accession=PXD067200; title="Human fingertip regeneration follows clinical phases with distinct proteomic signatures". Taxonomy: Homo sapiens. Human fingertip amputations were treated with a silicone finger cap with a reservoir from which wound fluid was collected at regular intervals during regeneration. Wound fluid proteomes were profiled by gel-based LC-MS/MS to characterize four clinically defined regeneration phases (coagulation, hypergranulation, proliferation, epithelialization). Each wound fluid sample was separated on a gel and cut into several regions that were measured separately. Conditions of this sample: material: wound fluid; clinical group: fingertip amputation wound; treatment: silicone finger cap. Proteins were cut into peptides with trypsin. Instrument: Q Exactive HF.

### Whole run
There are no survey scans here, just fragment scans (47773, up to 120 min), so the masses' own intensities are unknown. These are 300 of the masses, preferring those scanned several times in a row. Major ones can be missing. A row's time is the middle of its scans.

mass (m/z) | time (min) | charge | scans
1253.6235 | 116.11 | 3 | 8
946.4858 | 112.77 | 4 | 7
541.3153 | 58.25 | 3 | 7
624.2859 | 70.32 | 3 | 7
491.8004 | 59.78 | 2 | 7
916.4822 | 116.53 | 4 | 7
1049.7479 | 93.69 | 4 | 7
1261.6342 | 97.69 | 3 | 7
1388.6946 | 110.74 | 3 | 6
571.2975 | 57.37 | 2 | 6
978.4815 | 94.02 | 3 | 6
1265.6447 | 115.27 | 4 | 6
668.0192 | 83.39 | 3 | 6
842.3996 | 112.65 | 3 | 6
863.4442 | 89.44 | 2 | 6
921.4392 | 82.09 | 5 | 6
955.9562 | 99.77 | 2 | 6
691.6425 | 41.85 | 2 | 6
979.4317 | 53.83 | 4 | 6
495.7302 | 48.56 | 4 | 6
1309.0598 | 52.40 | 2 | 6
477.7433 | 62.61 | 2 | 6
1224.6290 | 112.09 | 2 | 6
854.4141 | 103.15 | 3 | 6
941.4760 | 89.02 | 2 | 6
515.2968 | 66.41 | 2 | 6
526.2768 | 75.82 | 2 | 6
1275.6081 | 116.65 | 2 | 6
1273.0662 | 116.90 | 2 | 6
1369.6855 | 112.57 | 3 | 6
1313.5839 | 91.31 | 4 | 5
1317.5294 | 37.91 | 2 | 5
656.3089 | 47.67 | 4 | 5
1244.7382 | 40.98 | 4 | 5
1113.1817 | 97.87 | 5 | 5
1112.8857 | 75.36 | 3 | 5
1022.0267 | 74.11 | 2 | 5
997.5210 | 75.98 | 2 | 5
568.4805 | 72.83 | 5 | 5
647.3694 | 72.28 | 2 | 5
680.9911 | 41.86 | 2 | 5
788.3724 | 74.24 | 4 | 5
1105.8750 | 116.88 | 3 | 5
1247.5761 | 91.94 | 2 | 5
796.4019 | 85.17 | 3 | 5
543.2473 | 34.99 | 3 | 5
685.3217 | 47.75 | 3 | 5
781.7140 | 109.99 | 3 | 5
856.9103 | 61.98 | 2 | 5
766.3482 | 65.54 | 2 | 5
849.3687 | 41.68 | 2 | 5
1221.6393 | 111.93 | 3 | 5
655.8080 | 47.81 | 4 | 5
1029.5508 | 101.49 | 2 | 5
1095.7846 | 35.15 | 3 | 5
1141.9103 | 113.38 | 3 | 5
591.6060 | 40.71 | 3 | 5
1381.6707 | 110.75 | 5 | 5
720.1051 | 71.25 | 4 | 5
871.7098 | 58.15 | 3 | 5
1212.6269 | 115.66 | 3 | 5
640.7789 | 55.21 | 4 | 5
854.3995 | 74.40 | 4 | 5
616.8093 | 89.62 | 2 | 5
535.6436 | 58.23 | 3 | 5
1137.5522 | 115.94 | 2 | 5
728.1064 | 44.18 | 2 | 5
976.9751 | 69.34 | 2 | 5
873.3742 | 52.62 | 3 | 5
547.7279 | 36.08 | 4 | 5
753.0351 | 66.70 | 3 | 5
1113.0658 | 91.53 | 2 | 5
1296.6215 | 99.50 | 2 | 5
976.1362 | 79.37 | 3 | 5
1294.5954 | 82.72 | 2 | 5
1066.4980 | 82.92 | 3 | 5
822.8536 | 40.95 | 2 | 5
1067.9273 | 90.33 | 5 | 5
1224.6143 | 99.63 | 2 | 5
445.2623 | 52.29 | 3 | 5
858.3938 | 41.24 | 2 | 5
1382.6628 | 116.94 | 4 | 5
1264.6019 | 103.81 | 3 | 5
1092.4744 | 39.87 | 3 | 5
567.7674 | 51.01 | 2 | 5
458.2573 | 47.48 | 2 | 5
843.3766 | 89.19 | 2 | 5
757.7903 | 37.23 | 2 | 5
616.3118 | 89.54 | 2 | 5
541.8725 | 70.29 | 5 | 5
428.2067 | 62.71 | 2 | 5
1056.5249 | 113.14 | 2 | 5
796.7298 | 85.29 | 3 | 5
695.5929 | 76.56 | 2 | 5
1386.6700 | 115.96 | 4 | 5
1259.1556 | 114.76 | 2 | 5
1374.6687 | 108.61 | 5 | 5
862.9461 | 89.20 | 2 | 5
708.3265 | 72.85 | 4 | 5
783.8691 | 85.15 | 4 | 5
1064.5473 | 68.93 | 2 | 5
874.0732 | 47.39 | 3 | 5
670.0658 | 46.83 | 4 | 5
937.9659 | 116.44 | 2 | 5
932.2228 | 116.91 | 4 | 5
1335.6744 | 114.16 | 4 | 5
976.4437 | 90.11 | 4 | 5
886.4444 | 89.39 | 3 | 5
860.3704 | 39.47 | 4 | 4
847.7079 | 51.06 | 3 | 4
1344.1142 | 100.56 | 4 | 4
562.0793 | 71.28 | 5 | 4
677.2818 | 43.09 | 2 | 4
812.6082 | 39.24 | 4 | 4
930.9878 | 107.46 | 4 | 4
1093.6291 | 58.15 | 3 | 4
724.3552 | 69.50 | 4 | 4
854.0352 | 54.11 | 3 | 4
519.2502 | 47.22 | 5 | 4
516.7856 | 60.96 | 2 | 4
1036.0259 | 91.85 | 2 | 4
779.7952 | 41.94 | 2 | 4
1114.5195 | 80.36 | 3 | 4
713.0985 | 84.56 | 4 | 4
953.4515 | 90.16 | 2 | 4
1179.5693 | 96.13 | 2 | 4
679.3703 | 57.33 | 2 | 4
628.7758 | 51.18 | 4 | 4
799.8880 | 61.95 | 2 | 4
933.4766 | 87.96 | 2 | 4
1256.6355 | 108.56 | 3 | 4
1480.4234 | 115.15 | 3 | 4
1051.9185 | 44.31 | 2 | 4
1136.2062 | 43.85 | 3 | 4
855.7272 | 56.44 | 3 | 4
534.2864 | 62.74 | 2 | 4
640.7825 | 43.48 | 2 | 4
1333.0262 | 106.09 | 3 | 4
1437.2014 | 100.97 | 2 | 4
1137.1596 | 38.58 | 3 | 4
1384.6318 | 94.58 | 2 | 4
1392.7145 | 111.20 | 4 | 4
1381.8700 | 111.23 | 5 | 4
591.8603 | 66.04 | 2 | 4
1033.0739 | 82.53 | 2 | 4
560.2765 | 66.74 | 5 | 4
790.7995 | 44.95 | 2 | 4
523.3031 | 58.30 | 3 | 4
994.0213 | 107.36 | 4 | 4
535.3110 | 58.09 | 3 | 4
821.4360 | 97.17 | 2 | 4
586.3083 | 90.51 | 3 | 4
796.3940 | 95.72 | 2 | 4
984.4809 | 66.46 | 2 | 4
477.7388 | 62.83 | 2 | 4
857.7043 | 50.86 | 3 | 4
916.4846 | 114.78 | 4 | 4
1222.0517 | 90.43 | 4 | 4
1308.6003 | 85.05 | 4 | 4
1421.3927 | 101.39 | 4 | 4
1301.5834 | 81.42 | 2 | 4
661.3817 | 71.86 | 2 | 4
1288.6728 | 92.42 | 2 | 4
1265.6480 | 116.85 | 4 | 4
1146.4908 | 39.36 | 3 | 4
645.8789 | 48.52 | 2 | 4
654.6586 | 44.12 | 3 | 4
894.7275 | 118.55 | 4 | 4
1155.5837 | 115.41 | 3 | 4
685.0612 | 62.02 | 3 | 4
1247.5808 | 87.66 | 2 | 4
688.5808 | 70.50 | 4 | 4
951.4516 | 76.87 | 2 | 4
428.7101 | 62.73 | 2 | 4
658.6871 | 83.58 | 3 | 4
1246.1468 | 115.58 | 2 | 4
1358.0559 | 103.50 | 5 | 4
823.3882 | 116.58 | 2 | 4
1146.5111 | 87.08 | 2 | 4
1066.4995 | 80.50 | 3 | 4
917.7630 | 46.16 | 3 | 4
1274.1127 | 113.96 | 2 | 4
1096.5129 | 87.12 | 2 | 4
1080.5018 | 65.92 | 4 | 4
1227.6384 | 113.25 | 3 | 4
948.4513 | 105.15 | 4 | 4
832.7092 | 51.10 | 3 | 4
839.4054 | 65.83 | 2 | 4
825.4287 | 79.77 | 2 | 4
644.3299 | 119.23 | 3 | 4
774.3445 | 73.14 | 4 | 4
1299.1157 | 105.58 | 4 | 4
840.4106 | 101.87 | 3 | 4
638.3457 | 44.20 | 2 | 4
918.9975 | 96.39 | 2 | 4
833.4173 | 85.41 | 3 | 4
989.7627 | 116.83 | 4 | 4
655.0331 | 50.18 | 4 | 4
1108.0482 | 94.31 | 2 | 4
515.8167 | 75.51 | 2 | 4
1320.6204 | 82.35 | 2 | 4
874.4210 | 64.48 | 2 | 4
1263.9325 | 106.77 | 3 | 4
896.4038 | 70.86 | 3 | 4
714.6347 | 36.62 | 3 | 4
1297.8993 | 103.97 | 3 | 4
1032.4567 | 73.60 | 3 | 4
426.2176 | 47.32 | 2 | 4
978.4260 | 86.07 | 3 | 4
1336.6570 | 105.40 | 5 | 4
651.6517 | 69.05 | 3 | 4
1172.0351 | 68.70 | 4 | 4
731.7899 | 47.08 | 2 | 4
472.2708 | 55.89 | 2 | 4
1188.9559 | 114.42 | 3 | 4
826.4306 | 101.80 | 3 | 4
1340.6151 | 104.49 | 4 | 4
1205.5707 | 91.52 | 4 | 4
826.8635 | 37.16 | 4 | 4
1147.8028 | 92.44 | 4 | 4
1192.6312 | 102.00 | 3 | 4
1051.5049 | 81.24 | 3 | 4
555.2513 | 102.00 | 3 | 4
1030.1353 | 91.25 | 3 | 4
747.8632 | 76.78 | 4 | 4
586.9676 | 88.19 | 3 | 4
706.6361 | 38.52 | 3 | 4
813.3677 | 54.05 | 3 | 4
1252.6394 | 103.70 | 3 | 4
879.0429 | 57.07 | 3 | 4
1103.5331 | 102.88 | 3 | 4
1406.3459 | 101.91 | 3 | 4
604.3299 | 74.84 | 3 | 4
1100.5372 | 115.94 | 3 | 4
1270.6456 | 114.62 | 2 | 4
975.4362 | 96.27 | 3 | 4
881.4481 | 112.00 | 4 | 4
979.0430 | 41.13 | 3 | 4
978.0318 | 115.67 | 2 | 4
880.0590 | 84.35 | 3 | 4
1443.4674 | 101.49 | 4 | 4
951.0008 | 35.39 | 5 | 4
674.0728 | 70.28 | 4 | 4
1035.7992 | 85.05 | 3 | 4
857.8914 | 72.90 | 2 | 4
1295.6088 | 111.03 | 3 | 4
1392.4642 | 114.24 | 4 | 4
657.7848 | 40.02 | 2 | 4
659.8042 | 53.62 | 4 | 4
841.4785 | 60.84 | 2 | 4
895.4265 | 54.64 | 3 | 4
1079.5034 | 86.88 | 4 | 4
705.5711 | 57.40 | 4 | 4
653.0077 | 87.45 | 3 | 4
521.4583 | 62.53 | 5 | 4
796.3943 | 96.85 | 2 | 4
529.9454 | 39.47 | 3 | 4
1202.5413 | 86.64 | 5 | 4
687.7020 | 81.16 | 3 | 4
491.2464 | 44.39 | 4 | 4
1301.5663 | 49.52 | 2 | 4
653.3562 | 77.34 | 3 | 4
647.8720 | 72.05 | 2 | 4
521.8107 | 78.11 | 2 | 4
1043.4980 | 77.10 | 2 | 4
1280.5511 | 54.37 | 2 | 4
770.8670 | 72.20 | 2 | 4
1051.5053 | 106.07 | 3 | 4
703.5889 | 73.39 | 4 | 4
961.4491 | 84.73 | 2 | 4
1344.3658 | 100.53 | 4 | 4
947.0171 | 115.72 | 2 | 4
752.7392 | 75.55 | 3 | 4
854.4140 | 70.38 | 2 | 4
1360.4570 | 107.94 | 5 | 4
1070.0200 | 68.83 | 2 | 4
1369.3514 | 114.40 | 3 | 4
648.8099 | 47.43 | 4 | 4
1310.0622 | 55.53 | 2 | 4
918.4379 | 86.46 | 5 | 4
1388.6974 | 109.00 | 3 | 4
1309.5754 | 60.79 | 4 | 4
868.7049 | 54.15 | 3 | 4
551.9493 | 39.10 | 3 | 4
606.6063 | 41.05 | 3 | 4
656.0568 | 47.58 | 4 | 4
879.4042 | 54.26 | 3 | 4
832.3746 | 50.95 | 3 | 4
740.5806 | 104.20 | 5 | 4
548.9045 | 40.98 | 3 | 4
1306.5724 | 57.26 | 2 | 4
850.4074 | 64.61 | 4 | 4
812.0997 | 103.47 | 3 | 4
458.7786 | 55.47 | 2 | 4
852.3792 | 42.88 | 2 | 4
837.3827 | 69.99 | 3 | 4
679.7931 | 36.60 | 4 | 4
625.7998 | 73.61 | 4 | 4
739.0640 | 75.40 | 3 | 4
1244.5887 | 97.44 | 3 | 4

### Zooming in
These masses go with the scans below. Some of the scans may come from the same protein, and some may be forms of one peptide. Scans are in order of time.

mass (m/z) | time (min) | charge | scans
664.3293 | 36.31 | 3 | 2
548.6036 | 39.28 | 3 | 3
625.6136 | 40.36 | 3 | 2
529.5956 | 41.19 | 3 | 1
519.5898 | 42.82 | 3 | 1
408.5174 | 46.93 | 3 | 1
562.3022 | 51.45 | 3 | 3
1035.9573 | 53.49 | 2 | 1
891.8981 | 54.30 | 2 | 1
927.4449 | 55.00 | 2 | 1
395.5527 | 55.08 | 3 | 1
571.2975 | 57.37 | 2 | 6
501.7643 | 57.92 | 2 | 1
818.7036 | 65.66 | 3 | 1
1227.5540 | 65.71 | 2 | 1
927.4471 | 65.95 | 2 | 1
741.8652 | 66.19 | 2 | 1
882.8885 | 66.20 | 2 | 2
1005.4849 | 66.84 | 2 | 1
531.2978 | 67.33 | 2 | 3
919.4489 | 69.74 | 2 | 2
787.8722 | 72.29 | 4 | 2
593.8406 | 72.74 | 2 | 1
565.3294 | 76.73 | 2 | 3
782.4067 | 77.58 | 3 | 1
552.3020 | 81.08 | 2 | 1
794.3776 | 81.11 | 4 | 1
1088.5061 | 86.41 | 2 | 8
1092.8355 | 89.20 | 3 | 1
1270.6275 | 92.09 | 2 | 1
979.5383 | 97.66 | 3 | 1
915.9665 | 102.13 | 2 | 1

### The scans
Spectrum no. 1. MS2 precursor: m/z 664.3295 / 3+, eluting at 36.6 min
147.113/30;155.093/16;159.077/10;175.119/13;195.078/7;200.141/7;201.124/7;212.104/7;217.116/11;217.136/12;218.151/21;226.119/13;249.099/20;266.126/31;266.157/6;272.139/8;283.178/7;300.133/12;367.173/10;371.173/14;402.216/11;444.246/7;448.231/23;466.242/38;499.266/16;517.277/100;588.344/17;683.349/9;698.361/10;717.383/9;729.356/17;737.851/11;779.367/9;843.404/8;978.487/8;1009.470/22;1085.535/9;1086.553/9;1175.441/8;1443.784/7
Best hit: HQTVPQNTGGKNPDPW(+15.99)AK (0.65); alternatively HQTVPQNTGGKNPDP(+15.99)WAK (0.10)
From: Serotransferrin (TF, P02787), if the peptide is right
Interpreted peaks (first sequence):
mz,ion
147.113,y1
159.077,internal TG
200.141,y2-H2O
201.124,y2-NH3
212.104,internal NP
218.151,y2
226.119,internal PQ
249.099,b2-NH3
266.126,b2
272.139,internal PW(+15.99)-CO
300.133,internal PW(+15.99)
367.173,b3
371.173,internal PW(+15.99)A
402.216,y3-H2O
448.231,b4-H2O
466.242,b4
499.266,y4-H2O
517.277,y4
729.356,y6
737.851,b14++
843.404,y7
1085.535,y10

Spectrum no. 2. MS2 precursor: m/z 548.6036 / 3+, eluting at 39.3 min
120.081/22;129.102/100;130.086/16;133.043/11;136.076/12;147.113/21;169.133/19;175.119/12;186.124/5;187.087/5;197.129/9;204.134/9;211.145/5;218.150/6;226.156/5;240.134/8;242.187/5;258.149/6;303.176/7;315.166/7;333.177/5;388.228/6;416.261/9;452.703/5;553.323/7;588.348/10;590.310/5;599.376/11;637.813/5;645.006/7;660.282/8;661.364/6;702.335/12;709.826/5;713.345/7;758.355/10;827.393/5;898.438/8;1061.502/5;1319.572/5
Best hit: none found

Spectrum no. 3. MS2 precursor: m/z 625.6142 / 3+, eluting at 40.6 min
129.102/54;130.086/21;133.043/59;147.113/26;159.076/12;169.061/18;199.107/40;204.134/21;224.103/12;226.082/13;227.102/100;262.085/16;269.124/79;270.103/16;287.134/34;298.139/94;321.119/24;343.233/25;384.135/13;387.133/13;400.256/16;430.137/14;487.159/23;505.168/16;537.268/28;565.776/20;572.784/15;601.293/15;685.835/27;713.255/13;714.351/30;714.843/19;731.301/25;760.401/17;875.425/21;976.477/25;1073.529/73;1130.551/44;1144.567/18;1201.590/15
Best hit: (+57.02)-EGTC(+57.02)PEAPTDEC(+57.02)KPVK (0.35); alternatively E(+57.02)GTC(+57.02)PEAPTDEC(+57.02)KPVK (0.30); alternatively EGTC(+57.02)PE(+57.02)APTDEC(+57.02)KPVK (0.05)
From: Serotransferrin (TF, P02787), if the peptide is right
Interpreted peaks (first sequence):
mz,ion
129.102,y1-H2O
130.086,y1-NH3
133.043,Imm-C(cam)
147.113,y1
159.076,a1
226.082,b2-H2O
298.139,internal PEA
343.233,y3
387.133,internal C(+57.02)PE
487.159,b4-H2O
505.168,b4
537.268,y9++
572.784,y10++
685.835,y12++
713.255,b6-H2O
731.301,internal PTDEC(+57.02)K
760.401,y6
875.425,y7
976.477,y8
1073.529,y9
1144.567,y10

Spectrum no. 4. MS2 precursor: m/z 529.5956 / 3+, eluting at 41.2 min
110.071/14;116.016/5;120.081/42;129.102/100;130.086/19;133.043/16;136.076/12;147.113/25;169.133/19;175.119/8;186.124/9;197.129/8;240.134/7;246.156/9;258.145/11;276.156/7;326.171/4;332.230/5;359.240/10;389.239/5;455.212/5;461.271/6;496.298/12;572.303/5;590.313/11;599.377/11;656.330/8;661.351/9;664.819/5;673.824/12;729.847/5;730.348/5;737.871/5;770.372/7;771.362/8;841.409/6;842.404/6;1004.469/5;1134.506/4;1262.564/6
Best hit: KPVEEYANC(+57.02)HLAR (0.99)
From: Serotransferrin (TF, P02787)
Interpreted peaks:
mz,ion
110.071,Imm-H
133.043,Imm-C(cam)
136.076,Imm-Y
175.119,y1
246.156,y2
326.171,internal PVE
359.240,y3
455.212,internal PVEE
496.298,y4
656.330,y5
729.847,y12++
730.348,y12++ isotope
770.372,y6
841.409,y7
1004.469,y8
1262.564,y10

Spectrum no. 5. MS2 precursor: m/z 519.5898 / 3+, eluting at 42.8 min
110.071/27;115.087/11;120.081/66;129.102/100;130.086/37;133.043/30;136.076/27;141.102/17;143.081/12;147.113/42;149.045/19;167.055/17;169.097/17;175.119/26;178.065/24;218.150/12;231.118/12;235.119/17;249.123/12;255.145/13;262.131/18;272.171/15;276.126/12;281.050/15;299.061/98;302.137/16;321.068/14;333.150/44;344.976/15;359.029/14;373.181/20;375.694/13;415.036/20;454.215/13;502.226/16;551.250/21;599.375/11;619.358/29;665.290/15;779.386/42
Best hit: C(+57.02)RPHNIC(+57.02)TFVPR (0.99)
From: Myeloblastin (PRTN3, P24158)
Interpreted peaks:
mz,ion
110.071,Imm-H
120.081,Imm-F
133.043,a1
175.119,y1
255.145,y2-NH3
272.171,y2
276.126,b4++
333.150,b5++
551.250,b4
619.358,y5
665.290,b5
779.386,y6

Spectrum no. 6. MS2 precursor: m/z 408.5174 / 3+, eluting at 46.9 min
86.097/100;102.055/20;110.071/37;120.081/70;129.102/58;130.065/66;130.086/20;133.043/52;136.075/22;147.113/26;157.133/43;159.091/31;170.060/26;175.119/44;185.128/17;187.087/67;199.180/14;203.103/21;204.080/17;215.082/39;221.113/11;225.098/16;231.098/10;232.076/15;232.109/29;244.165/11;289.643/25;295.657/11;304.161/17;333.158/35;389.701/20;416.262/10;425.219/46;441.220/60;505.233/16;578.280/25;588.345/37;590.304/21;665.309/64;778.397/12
Best hit: (+27.99)-WC(+57.02)ALSHHER (0.90)
From: Serotransferrin (TF, P02787)
Interpreted peaks:
mz,ion
86.097,Imm-L/I
102.055,Imm-E
110.071,Imm-H
133.043,Imm-C(cam)
157.133,internal AL-CO
159.091,Imm-W
175.119,y1
185.128,internal AL
187.087,a1
204.080,internal C(+57.02)A-CO
215.082,b1
221.113,y3++
225.098,internal SH
232.076,internal C(+57.02)A
289.643,y4++
304.161,y2
333.158,y5++
389.701,y6++
425.219,y7++
441.220,y3
505.233,y8++
578.280,y4
665.309,y5
778.397,y6

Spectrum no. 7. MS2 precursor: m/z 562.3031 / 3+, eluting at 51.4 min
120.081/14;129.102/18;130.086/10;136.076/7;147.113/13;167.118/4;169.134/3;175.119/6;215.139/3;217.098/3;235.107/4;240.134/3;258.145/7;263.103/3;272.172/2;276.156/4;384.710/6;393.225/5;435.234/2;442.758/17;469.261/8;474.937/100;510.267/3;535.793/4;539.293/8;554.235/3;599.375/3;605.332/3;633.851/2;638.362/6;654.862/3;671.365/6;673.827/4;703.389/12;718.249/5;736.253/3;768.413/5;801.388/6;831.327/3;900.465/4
Best hit: FDPVRGEVPPRYPR (0.99)
From: Hemopexin (HPX, P02790)
Interpreted peaks:
mz,ion
120.081,Imm-F
136.076,Imm-Y
175.119,y1
235.107,a2
263.103,b2
272.172,y2
384.710,y6-NH3++
393.225,y6++
435.234,y3
442.758,y7++
474.937,y12+++
535.793,y9++
539.293,internal PVRGE
605.332,y10-NH3++
638.362,internal PVRGEV
654.862,y11-NH3++
671.365,y5-NH3
703.389,y12-NH3++
768.413,y6-NH3
801.388,b7
900.465,b8

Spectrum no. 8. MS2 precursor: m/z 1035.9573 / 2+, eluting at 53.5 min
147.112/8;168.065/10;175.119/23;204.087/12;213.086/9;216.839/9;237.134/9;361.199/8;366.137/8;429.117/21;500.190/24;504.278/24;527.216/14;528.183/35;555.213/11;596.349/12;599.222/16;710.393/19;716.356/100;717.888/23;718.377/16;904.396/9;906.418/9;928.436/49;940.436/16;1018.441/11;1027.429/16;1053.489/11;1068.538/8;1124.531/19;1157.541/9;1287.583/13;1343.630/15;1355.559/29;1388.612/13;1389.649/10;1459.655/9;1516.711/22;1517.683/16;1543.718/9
Best hit: TSDNHGATYAFSGTHYWR (0.99)
From: Hemopexin (HPX, P02790)
Interpreted peaks:
mz,ion
175.119,y1
361.199,y2
527.216,a5
555.213,b5
906.418,y7
1018.441,b10
1027.429,precursor-NH3++
1053.489,y8
1124.531,y9
1287.583,y10
1388.612,y11
1459.655,y12
1516.711,y13

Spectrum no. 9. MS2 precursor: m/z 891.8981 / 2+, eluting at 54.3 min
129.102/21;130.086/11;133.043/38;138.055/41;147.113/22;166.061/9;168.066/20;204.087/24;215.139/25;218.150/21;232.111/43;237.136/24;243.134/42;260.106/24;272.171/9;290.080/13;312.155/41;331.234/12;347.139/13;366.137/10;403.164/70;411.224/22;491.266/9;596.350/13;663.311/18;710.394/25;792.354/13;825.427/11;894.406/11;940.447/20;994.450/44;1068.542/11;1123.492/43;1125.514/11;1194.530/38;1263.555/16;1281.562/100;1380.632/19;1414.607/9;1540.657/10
Best hit: IEC(+57.02)VSAETTED(+57.02)C(+57.02)IAK (0.75)
From: Serotransferrin (TF, P02787), if the peptide is right
Interpreted peaks:
mz,ion
129.102,y1-H2O
130.086,y1-NH3
133.043,Imm-C(cam)
147.113,y1
215.139,a2
218.150,y2
232.111,internal C(+57.02)V-CO
243.134,b2
260.106,internal C(+57.02)V
290.080,internal EC(+57.02)
331.234,y3
347.139,internal C(+57.02)VS
403.164,b3
491.266,y4
663.311,y5
792.354,y6
994.450,y8
1123.492,y9
1194.530,y10
1263.555,y11-H2O
1281.562,y11
1380.632,y12
1540.657,y13

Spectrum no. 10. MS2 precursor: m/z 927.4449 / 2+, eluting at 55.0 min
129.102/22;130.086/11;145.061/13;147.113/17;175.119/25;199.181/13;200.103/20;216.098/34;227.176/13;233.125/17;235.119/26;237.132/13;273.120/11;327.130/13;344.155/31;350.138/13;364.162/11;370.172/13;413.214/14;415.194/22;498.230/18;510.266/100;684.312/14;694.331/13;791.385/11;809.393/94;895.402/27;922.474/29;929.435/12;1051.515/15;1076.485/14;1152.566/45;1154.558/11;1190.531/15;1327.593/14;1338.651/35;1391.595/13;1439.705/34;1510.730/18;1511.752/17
Best hit: SGAQATWTELPW(+15.99)PHEK (0.65); alternatively SGAQATWTELP(+15.99)WPHEK (0.10)
From: Hemopexin (HPX, P02790), if the peptide is right
Interpreted peaks (first sequence):
mz,ion
129.102,y1-H2O
130.086,y1-NH3
145.061,b2
147.113,y1
200.103,internal AQ
216.098,b3
235.119,internal PH
327.130,b4-NH3
344.155,b4
364.162,internal PHE
413.214,y3
415.194,b5
498.230,b6-H2O
510.266,y4
684.312,b7-H2O
694.331,y5-H2O
791.385,y6-H2O
809.393,y6
922.474,y7
1051.515,y8
1152.566,y9
1327.593,b12-NH3
1338.651,y10
1439.705,y11
1510.730,y12

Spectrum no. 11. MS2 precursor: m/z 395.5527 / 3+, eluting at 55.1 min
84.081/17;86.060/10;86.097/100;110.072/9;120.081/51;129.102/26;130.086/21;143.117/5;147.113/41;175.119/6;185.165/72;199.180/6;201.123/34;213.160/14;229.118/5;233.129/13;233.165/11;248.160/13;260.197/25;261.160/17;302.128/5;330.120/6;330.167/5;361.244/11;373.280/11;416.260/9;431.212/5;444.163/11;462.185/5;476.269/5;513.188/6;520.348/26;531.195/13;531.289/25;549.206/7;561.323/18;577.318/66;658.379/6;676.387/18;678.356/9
Best hit: (+42.01)-QGHNSVFLIK (0.30)
From: Hemopexin (HPX, P02790), if the peptide is right
Interpreted peaks:
mz,ion
84.081,Imm-K-NH3
86.097,Imm-L/I
110.072,Imm-H
120.081,Imm-F
129.102,y1-H2O
130.086,y1-NH3
147.113,y1
260.197,y2
373.280,y3
520.348,y4
549.206,b5-NH3

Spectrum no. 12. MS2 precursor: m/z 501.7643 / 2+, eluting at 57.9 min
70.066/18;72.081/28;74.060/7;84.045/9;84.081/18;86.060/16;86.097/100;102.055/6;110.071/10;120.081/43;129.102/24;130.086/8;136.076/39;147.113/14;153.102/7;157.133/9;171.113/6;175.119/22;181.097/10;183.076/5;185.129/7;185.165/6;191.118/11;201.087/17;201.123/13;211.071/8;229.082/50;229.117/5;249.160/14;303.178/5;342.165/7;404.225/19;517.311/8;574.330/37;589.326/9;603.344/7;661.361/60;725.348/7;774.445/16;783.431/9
Best hit: (+42.01)-ADLSGITGAR (0.80)
From: Alpha-1-antichymotrypsin (SERPINA3, P01011), if the peptide is right
Interpreted peaks:
mz,ion
74.060,Imm-T
86.060,a1
86.097,Imm-L/I
171.113,internal GI
175.119,y1
201.087,a2
201.123,internal LS
211.071,b2-H2O
229.082,b2
229.117,internal DL
303.178,y3
342.165,b3
404.225,y4
517.311,y5
574.330,y6
661.361,y7
774.445,y8

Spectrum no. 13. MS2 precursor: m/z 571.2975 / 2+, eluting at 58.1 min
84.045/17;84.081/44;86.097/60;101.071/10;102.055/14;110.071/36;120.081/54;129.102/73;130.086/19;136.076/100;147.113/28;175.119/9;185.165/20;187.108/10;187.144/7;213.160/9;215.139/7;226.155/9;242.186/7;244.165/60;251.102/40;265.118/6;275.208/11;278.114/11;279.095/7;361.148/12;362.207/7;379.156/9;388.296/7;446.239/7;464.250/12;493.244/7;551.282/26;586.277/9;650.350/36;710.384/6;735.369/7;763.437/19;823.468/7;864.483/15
Best hit: GGYTLVSGYPK (0.99)
From: Hemopexin (HPX, P02790)
Interpreted peaks:
mz,ion
84.081,Imm-K-NH3
86.097,Imm-L/I
129.102,y1-H2O
130.086,y1-NH3
136.076,Imm-Y
147.113,y1
185.165,internal LV-CO
187.108,internal VS
187.144,internal TL-CO
213.160,internal LV
215.139,internal TL
226.155,y2-H2O
244.165,y2
265.118,internal YT
278.114,b3
361.148,b4-H2O
446.239,y4-H2O
464.250,y4
551.282,y5
650.350,y6
735.369,b8
763.437,y7
864.483,y8

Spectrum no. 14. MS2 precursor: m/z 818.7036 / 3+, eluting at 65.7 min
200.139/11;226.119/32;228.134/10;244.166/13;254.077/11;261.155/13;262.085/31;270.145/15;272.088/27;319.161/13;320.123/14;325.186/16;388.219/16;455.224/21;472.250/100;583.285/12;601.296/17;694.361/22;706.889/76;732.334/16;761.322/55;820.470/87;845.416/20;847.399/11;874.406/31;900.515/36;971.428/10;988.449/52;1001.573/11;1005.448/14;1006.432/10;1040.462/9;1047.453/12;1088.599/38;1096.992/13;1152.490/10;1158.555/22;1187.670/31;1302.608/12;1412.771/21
Best hit: DSSLC(+57.02)K(+57.02)LC(+57.02)MGSGLNLC(+57.02)EPNNK (0.30); alternatively DSSLC(+57.02)KLC(+57.02)M(+57.02)GSGLNLC(+57.02)EPNNK (0.05)
From: Serotransferrin (TF, P02787), if the peptide is right
Interpreted peaks (first sequence):
mz,ion
200.139,internal LN-CO
228.134,internal LN
261.155,y2
272.088,b3-H2O
455.224,y4-NH3
472.250,y4
583.285,y5-H2O
601.296,y5
761.322,y6
874.406,y7
971.428,y8-NH3
988.449,y8
1040.462,b18++
1152.490,b9
1158.555,y10
1302.608,y12

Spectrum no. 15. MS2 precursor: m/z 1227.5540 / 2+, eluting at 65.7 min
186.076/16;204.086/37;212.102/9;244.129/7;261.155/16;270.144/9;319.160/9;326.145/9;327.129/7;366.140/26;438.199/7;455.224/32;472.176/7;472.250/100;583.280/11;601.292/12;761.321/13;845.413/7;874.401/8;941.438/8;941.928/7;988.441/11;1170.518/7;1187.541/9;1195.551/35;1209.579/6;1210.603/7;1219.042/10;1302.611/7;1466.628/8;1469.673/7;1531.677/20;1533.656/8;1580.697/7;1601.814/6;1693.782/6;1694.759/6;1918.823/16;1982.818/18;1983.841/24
Best hit: DSSLC(+57.02)K(+57.02)LC(+57.02)MGSGLNLC(+57.02)EPNNK (0.20); alternatively DSSLC(+57.02)KLC(+57.02)M(+57.02)GSGLNLC(+57.02)EPNNK (0.10); alternatively D(+57.02)SSLC(+57.02)KLC(+57.02)MGSGLNLC(+57.02)EPNNK (0.05)
From: Serotransferrin (TF, P02787), if the peptide is right
Interpreted peaks (first sequence):
mz,ion
212.102,internal PN
244.129,y2-NH3
261.155,y2
326.145,internal PNN
455.224,y4-NH3
472.250,y4
583.280,y5-H2O
601.292,y5
761.321,y6
874.401,y7
988.441,y8
1219.042,precursor-NH3++
1302.611,y12
1466.628,b13
1580.697,b14
1693.782,b15
1982.818,b17

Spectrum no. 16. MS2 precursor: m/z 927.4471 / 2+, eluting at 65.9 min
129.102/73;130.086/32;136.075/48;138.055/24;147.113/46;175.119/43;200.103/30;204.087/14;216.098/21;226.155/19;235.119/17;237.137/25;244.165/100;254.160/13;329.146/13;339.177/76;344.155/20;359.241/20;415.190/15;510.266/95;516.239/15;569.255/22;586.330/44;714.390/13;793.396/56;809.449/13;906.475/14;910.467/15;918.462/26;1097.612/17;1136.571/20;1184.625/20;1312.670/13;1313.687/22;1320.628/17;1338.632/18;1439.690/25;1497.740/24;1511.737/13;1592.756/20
Best hit: SGAQATW(+15.99)TELPWPHEK (0.90)
From: Hemopexin (HPX, P02790)
Interpreted peaks:
mz,ion
129.102,y1-H2O
130.086,y1-NH3
147.113,y1
216.098,b3
344.155,b4
415.190,b5
510.266,y4
516.239,b6
793.396,y6
906.475,y7
1136.571,y9
1320.628,y10-H2O
1338.632,y10
1439.690,y11

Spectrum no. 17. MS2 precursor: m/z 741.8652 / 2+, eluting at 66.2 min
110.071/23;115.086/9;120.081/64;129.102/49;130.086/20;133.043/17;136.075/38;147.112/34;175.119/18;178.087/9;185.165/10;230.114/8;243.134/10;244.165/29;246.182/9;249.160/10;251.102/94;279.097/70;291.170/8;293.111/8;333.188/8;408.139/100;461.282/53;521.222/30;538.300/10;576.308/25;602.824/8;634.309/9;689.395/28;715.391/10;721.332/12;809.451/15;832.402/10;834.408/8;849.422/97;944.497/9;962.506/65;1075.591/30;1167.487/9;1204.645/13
Best hit: DYELLC(+57.02)LDGTRK (0.99)
From: Serotransferrin (TF, P02787)
Interpreted peaks:
mz,ion
129.102,y1-H2O
130.086,y1-NH3
133.043,Imm-C(cam)
136.075,Imm-Y
147.112,y1
243.134,internal EL
251.102,a2
279.097,b2
293.111,internal YE
408.139,b3
461.282,y4
521.222,b4
538.300,y9++
576.308,y5
602.824,y10++
634.309,b5
689.395,y6
832.402,y7-NH3
849.422,y7
944.497,y8-H2O
962.506,y8
1075.591,y9

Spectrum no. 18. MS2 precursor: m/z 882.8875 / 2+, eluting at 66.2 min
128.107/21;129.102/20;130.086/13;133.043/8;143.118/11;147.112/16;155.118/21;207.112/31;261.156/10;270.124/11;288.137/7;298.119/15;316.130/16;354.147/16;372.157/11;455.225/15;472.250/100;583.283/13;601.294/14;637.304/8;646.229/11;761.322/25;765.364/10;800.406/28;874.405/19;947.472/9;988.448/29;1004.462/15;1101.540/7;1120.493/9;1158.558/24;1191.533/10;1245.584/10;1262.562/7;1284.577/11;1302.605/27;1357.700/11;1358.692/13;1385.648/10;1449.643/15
Best hit: (+42.01)-LC(+57.02)M(+15.99)GSGLNLC(+57.02)EPNNK (0.85)
From: Serotransferrin (TF, P02787)
Interpreted peaks:
mz,ion
128.107,a1
129.102,y1-H2O
130.086,y1-NH3
133.043,Imm-C(cam)
147.112,y1
261.156,y2
288.137,a2
298.119,b2-H2O
316.130,b2
455.225,y4-NH3
472.250,y4
583.283,y5-H2O
601.294,y5
646.229,b6-H2O
761.322,y6
874.405,y7
988.448,y8
1101.540,y9
1158.558,y10
1245.584,y11
1302.605,y12
1385.648,y13-CH4SO
1449.643,y13

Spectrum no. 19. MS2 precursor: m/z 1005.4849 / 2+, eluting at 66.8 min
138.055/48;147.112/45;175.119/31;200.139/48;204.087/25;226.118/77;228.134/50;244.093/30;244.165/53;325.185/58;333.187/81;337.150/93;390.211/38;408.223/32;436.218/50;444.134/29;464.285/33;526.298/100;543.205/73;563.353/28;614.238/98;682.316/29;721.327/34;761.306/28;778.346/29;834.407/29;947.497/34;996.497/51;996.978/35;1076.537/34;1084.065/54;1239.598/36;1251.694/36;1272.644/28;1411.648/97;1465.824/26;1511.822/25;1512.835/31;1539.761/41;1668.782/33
Best hit: NLNEKD(+57.02)YELLC(+57.02)LDGTR (0.85)
From: Serotransferrin (TF, P02787)
Interpreted peaks:
mz,ion
175.119,y1
200.139,a2
228.134,b2
333.187,y3
721.327,y6
834.407,y7
947.497,y8
1076.537,y9
1239.598,y10
1411.648,y11
1668.782,y13

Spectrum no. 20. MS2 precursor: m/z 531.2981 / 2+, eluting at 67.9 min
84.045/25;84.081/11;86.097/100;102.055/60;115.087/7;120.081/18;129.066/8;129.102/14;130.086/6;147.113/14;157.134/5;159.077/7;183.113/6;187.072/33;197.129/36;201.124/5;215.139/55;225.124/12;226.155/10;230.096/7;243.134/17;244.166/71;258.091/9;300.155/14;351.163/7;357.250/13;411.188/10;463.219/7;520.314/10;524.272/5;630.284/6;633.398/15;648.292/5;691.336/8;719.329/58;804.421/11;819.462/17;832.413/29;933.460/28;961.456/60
Best hit: EIGELYLPK (0.99)
From: Alpha-1-antichymotrypsin (SERPINA3, P01011)
Interpreted peaks:
mz,ion
84.045,Imm-E-H2O
84.081,Imm-K-NH3
86.097,Imm-L/I
102.055,a1
129.102,y1-H2O
130.086,y1-NH3
147.113,y1
159.077,internal GE-CO
187.072,internal GE
215.139,a2
225.124,b2-H2O
226.155,y2-H2O
243.134,b2
244.166,y2
300.155,b3
357.250,y3
411.188,b4-H2O
463.219,internal GELY
520.314,y4
524.272,b5-H2O
633.398,y5
819.462,y7

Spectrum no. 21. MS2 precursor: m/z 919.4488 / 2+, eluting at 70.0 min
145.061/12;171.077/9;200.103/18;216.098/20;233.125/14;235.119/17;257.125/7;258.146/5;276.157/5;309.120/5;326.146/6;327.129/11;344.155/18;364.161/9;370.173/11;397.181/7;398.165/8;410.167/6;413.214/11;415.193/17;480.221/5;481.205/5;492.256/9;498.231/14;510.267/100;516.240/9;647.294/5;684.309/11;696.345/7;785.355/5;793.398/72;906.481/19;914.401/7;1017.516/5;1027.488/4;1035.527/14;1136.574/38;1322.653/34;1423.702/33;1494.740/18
Relative to scan 16, this peptide measures about 16.00 Da lighter. Recurring here: scan 16's b3, b4, b5, b6, y4, y6, y7 and y9. Moved by the same mass: scan 16's y10 to 1322.653, y11 to 1423.702.
Best hit: SGAQATWTELPWPHEK (0.99)
From: Hemopexin (HPX, P02790)
Interpreted peaks:
mz,ion
145.061,b2
200.103,internal AQ
216.098,b3
235.119,internal PH
257.125,internal GAQ
258.146,y2-H2O
276.157,y2
326.146,b4-H2O
327.129,b4-NH3
344.155,b4
364.161,internal PHE
397.181,b5-H2O
398.165,b5-NH3
413.214,y3
415.193,b5
492.256,y4-H2O
498.231,b6-H2O
510.267,y4
516.240,b6
647.294,internal PWPHE
684.309,b7-H2O
696.345,y5
785.355,b8-H2O
793.398,y6
906.481,y7
914.401,b9-H2O
1017.516,y8-H2O
1027.488,b10-H2O
1035.527,y8
1136.574,y9
1322.653,y10
1423.702,y11
1494.740,y12

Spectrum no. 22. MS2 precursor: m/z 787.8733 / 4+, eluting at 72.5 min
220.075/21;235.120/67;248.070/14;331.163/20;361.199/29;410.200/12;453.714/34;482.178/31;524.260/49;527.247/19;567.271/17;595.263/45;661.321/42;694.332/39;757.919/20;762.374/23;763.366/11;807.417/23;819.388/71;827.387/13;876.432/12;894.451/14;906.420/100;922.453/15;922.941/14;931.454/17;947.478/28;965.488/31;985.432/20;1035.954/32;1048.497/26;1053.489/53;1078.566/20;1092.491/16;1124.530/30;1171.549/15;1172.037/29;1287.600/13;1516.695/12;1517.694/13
Compared with scan 8, this peptide measures about 1077.56 Da heavier. Shared peaks include scan 8's y2, y7, y8, y9, y10 and y13.
Best hit: C(+57.02)SPHLVLSALTSDNHGATYAFSGTHYWR (0.99)
From: Hemopexin (HPX, P02790)
Interpreted peaks:
mz,ion
220.075,a2
235.120,internal PH
248.070,b2
331.163,y4++
361.199,y2
410.200,y6++
453.714,y7++
482.178,b4
524.260,y3
527.247,y8++
567.271,a5
595.263,b5
661.321,y4
694.332,b6
762.374,y5
807.417,b7
819.388,y6
827.387,y14++
876.432,b8-H2O
894.451,b8
906.420,y7
922.941,b18-NH3++
931.454,b18++
947.478,b9-H2O
965.488,b9
985.432,y17++
1035.954,y18++
1048.497,b20++
1053.489,y8
1078.566,b10
1092.491,y19++
1124.530,y9
1287.600,y10
1516.695,y13
1517.694,y13 isotope

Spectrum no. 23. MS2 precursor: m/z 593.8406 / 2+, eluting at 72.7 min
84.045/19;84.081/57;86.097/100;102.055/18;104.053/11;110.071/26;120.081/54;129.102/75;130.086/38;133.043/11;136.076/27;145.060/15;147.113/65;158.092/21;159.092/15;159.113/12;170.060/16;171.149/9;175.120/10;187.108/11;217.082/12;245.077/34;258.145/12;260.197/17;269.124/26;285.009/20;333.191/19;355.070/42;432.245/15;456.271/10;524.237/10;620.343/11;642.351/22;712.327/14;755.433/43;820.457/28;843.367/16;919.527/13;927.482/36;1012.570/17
Best hit: RLWWLD(+57.02)LK (0.90)
From: Hemopexin (HPX, P02790)
Interpreted peaks:
mz,ion
84.081,Imm-K-NH3
86.097,Imm-L/I
129.102,y1-H2O
130.086,y1-NH3
147.113,y1
159.092,Imm-W
260.197,y2
432.245,y3
456.271,b3
642.351,b4
755.433,b5
927.482,b6

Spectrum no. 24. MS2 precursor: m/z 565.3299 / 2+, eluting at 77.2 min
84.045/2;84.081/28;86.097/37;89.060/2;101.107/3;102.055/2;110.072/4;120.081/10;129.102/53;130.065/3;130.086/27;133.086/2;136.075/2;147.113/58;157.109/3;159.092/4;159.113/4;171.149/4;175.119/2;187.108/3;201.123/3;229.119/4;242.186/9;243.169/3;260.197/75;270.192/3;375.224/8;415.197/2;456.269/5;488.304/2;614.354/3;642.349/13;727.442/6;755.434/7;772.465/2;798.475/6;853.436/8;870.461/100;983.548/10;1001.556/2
Compared with scan 23, the neutral mass is about 57.02 Da lighter. Recurring here: scan 23's b3, b4, b5, y1 and y2. Shifted by that mass: scan 23's b6 to 870.461, y3 to 375.224.
Best hit: RLWWLDLK (0.99)
From: Hemopexin (HPX, P02790)
Interpreted peaks:
mz,ion
84.081,Imm-K-NH3
86.097,Imm-L/I
101.107,Imm-K
129.102,y1-H2O
130.086,y1-NH3
147.113,y1
159.092,Imm-W
201.123,internal LD-CO
229.119,internal LD
242.186,y2-H2O
243.169,y2-NH3
260.197,y2
270.192,b2
375.224,y3
415.197,internal WLD
456.269,b3
488.304,y4
614.354,a4
642.349,b4
727.442,a5
755.434,b5
853.436,b6-NH3
870.461,b6
983.548,b7

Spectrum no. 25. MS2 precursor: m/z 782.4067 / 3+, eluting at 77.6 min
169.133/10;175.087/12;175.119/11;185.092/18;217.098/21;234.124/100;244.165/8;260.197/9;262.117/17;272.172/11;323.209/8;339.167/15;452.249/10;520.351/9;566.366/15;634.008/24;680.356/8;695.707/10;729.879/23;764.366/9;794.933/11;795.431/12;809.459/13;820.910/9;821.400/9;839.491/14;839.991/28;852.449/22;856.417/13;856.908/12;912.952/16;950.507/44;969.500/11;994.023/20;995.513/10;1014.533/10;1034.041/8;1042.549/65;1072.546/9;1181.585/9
Best hit: NFPSPVDAAFRQGHN(+0.98)SVFLIK (0.65); alternatively NFPSPVDAAFRQ(+0.98)GHNSVFLIK (0.20)
From: Hemopexin (HPX, P02790)
Interpreted peaks (first sequence):
mz,ion
185.092,internal PS
234.124,a2
260.197,y2
262.117,b2
520.351,y4
794.933,y14++
795.431,y14++ isotope
852.449,y15++
950.507,y17++
994.023,y18++
1034.041,y19-NH3++
1042.549,y19++

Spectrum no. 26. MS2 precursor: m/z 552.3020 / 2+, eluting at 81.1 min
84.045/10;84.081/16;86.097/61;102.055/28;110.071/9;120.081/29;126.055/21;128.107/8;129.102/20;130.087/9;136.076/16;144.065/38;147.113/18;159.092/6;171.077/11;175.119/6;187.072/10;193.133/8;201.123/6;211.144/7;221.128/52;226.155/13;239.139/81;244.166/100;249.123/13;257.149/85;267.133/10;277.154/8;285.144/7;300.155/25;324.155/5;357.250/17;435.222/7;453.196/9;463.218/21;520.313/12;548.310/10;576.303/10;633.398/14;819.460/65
Compared with scan 20, this peptide measures about 42.01 Da heavier. Shared peaks include that scan's y1, y2, y3, y4, y5 and y7. Shifted by that mass: that scan's b2 to 285.144.
Best hit: (+42.01)-EIGELYLPK (0.55)
From: Alpha-1-antichymotrypsin (SERPINA3, P01011), if the peptide is right
Interpreted peaks:
mz,ion
84.045,Imm-E-H2O
84.081,Imm-K-NH3
86.097,Imm-L/I
102.055,Imm-E
129.102,y1-H2O
130.087,y1-NH3
136.076,Imm-Y
144.065,a1
147.113,y1
187.072,internal GE
211.144,internal LP
226.155,y2-H2O
244.166,y2
257.149,a2
267.133,b2-H2O
277.154,internal LY
285.144,b2
300.155,internal IGE
324.155,b3-H2O
357.250,y3
453.196,b4-H2O
463.218,internal GELY
520.313,y4
633.398,y5
819.460,y7

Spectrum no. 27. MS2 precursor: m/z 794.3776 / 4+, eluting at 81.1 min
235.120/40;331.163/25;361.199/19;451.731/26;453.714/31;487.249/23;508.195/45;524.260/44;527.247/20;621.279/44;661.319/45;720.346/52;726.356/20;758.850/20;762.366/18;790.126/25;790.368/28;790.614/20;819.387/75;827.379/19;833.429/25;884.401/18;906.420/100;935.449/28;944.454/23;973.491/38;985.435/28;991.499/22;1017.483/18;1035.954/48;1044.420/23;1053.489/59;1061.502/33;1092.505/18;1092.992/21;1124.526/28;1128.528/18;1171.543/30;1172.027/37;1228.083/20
Relative to scan 22, this peptide measures about 26.02 Da heavier. Shared peaks include scan 22's y7++, y8, y8++, y9, y14++, y17++, y18++ and y19++. Moved by the same mass: that scan's b4 to 508.195, b5 to 621.279, b6 to 720.346, b7 to 833.429, b9 to 991.499.
Best hit: (+26.02)-C(+57.02)SPHLVLSALTSDNHGATYAFSGTHYWR (0.85)
From: Hemopexin (HPX, P02790)
Interpreted peaks:
mz,ion
235.120,internal PH
331.163,y4++
361.199,y2
451.731,b8-H2O++
453.714,y7++
487.249,b9-H2O++
508.195,b4
524.260,y3
527.247,y8++
621.279,b5
661.319,y4
720.346,b6
758.850,y13++
762.366,y5
790.126,precursor-NH3++++
819.387,y6
827.379,y14++
833.429,b7
884.401,y15++
906.420,y7
935.449,y25+++
944.454,b18++
973.491,b9-H2O
985.435,y17++
991.499,b9
1035.954,y18++
1053.489,y8
1061.502,b20++
1092.505,y19++
1124.526,y9
1228.083,y22++

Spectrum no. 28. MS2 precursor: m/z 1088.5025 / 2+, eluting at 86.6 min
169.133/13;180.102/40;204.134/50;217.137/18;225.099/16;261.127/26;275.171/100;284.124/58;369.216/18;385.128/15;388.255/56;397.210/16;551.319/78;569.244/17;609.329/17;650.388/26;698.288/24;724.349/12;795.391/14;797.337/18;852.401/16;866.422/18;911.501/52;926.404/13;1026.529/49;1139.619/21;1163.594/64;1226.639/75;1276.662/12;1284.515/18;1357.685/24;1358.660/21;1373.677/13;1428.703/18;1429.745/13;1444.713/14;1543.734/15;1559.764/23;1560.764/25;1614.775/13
Best hit: IM(+15.99)N(+0.98)GEADAMSLDGGFVYIAGK (0.98)
From: Serotransferrin (TF, P02787)
Interpreted peaks:
mz,ion
204.134,y2
261.127,b2
275.171,y3
388.255,y4
551.319,y5
650.388,y6
911.501,y9
1026.529,y10
1139.619,y11
1226.639,y12
1357.685,y13
1428.703,y14
1543.734,y15
1614.775,y16

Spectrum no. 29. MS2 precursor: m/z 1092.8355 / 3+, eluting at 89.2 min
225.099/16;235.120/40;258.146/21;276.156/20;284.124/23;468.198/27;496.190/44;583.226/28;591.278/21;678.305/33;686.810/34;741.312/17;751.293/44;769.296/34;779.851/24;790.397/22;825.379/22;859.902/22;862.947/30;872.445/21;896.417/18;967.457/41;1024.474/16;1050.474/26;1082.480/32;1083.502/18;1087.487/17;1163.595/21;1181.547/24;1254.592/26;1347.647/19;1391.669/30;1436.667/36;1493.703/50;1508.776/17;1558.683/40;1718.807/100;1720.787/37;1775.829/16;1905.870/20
Best hit: DGWHSWPIAH(+57.02)QWPQGPSAVDAAFSWEEK (0.70)
From: Hemopexin (HPX, P02790), if the peptide is right
Interpreted peaks:
mz,ion
225.099,internal HS
258.146,y2-H2O
276.156,y2
468.198,a4
496.190,b4
583.226,b5
591.278,y4
678.305,y5
686.810,b11++
741.312,a6
751.293,b6-H2O
769.296,b6
779.851,b12++
790.397,internal PIAH(+57.02)QW
825.379,y6
859.902,y16++
896.417,y7
967.457,y8
1050.474,b9
1082.480,y9
1181.547,y10
1254.592,y22++
1347.647,y23++
1436.667,y13
1493.703,y14
1558.683,b12
1718.807,y16

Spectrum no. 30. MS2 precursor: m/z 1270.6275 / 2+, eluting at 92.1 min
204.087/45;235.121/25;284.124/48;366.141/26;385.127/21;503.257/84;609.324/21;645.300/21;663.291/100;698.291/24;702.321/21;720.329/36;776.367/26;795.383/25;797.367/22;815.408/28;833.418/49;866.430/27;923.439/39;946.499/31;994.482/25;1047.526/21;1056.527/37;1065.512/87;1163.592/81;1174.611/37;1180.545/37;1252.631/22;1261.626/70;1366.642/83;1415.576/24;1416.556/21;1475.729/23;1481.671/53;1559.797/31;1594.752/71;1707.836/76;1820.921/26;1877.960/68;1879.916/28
Best hit: (+42.01)-EVGTPHGIILDSVDAAFIC(+57.02)PGSSR (0.65)
From: Hemopexin (HPX, P02790), if the peptide is right
Interpreted peaks:
mz,ion
503.257,y5
645.300,b6-H2O
663.291,y6
702.321,b7-H2O
720.329,b7
776.367,y7
815.408,b8-H2O
833.418,b8
923.439,y8
946.499,b9
994.482,y9
1047.526,y20-H2O++
1056.527,y20++
1065.512,y10
1174.611,b11
1180.545,y11
1261.626,b12
1366.642,y13
1475.729,b14
1481.671,y14
1594.752,y15
1707.836,y16
1820.921,y17
1877.960,b18

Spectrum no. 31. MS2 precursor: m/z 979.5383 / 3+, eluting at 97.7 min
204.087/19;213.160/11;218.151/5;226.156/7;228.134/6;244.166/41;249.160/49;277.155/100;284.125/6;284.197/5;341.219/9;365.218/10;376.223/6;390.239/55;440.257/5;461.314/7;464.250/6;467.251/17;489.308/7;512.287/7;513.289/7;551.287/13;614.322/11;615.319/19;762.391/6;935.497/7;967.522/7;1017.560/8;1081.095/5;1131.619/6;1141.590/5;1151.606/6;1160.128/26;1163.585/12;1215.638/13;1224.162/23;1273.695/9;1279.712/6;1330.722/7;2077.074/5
Best hit: unknown

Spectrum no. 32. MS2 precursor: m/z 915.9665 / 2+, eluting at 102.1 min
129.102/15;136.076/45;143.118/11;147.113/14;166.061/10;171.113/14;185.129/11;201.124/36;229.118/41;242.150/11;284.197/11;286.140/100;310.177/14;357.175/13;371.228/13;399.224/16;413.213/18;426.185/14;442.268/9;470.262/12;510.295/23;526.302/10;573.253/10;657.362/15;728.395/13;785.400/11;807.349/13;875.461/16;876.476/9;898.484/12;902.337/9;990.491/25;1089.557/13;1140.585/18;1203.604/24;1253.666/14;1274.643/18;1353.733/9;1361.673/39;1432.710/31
Best hit: DLGLASANVDFAFSLYK (0.99)
From: Alpha-1-antichymotrypsin (SERPINA3, P01011)
Interpreted peaks:
mz,ion
129.102,y1-H2O
136.076,Imm-Y
143.118,internal LG-CO
147.113,y1
171.113,internal LG
185.129,internal LA
201.124,a2
229.118,b2
242.150,internal GLA
284.197,internal LGL
286.140,b3
310.177,y2
371.228,a4
399.224,b4
442.268,a5
470.262,b5
510.295,y4
657.362,y5
728.395,y6
875.461,y7
990.491,y8
1089.557,y9
1203.604,y10
1274.643,y11
1361.673,y12
1432.710,y13

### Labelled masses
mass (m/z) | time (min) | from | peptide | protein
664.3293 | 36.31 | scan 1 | HQTVPQNTGGKNPDPW(+15.99)AK (uncertain) | TF, if the peptide is right
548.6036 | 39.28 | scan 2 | unlabelled | -
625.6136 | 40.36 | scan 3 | (+57.02)-EGTC(+57.02)PEAPTDEC(+57.02)KPVK (only a guess) | TF, if the peptide is right
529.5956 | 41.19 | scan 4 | KPVEEYANC(+57.02)HLAR | TF
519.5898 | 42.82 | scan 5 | C(+57.02)RPHNIC(+57.02)TFVPR | PRTN3
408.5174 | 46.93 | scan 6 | (+27.99)-WC(+57.02)ALSHHER | TF
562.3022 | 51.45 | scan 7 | FDPVRGEVPPRYPR | HPX
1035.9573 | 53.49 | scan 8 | TSDNHGATYAFSGTHYWR | HPX
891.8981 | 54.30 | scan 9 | IEC(+57.02)VSAETTED(+57.02)C(+57.02)IAK (uncertain) | TF, if the peptide is right
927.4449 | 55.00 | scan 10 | SGAQATWTELPW(+15.99)PHEK (uncertain) | HPX, if the peptide is right
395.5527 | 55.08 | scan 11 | (+42.01)-QGHNSVFLIK (only a guess) | HPX, if the peptide is right
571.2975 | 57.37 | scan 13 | GGYTLVSGYPK | HPX
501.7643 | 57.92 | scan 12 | (+42.01)-ADLSGITGAR (uncertain) | SERPINA3, if the peptide is right
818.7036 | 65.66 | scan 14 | DSSLC(+57.02)K(+57.02)LC(+57.02)MGSGLNLC(+57.02)EPNNK (only a guess) | TF, if the peptide is right
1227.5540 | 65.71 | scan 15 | DSSLC(+57.02)K(+57.02)LC(+57.02)MGSGLNLC(+57.02)EPNNK (only a guess) | TF, if the peptide is right
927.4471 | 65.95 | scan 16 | SGAQATW(+15.99)TELPWPHEK | HPX
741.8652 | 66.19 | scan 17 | DYELLC(+57.02)LDGTRK | TF
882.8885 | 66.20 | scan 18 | (+42.01)-LC(+57.02)M(+15.99)GSGLNLC(+57.02)EPNNK | TF
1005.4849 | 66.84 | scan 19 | NLNEKD(+57.02)YELLC(+57.02)LDGTR | TF
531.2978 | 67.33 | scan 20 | EIGELYLPK | SERPINA3
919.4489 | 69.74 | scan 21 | SGAQATWTELPWPHEK | HPX
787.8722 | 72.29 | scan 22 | C(+57.02)SPHLVLSALTSDNHGATYAFSGTHYWR | HPX
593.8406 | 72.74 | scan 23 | RLWWLD(+57.02)LK | HPX
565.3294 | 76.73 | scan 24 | RLWWLDLK | HPX
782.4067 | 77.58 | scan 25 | NFPSPVDAAFRQGHN(+0.98)SVFLIK (site uncertain) | HPX
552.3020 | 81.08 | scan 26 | (+42.01)-EIGELYLPK (uncertain) | SERPINA3, if the peptide is right
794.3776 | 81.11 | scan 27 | (+26.02)-C(+57.02)SPHLVLSALTSDNHGATYAFSGTHYWR | HPX
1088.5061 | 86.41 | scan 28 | IM(+15.99)N(+0.98)GEADAMSLDGGFVYIAGK | TF
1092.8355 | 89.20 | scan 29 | DGWHSWPIAH(+57.02)QWPQGPSAVDAAFSWEEK (uncertain) | HPX, if the peptide is right
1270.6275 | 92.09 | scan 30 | (+42.01)-EVGTPHGIILDSVDAAFIC(+57.02)PGSSR (uncertain) | HPX, if the peptide is right
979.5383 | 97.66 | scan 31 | unlabelled | -
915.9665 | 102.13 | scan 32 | DLGLASANVDFAFSLYK | SERPINA3

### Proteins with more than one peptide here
- Scans 4, 6, 17, 18, 19 and 28: 6 peptides of Serotransferrin (TF, P02787). These scans cover residues 363-371, 400-420, 516-530 and 572-600 of its 698 residues. Scans 1, 3, 9, 14 and 15 may belong here too.
- Scans 7, 8, 13, 16, 21, 22, 23, 24, 25 and 27: 7 peptides of Hemopexin (HPX, P02790). These scans cover residues 92-112, 209-222, 257-284, 333-343 and 379-402 of its 462 residues. Scans 10, 11, 29 and 30 may belong here too.
- Scans 20 and 32: 2 peptides of Alpha-1-antichymotrypsin (SERPINA3, P01011). These scans cover residues 46-62 and 307-315 of its 423 residues. Scans 12 and 26 may belong here too.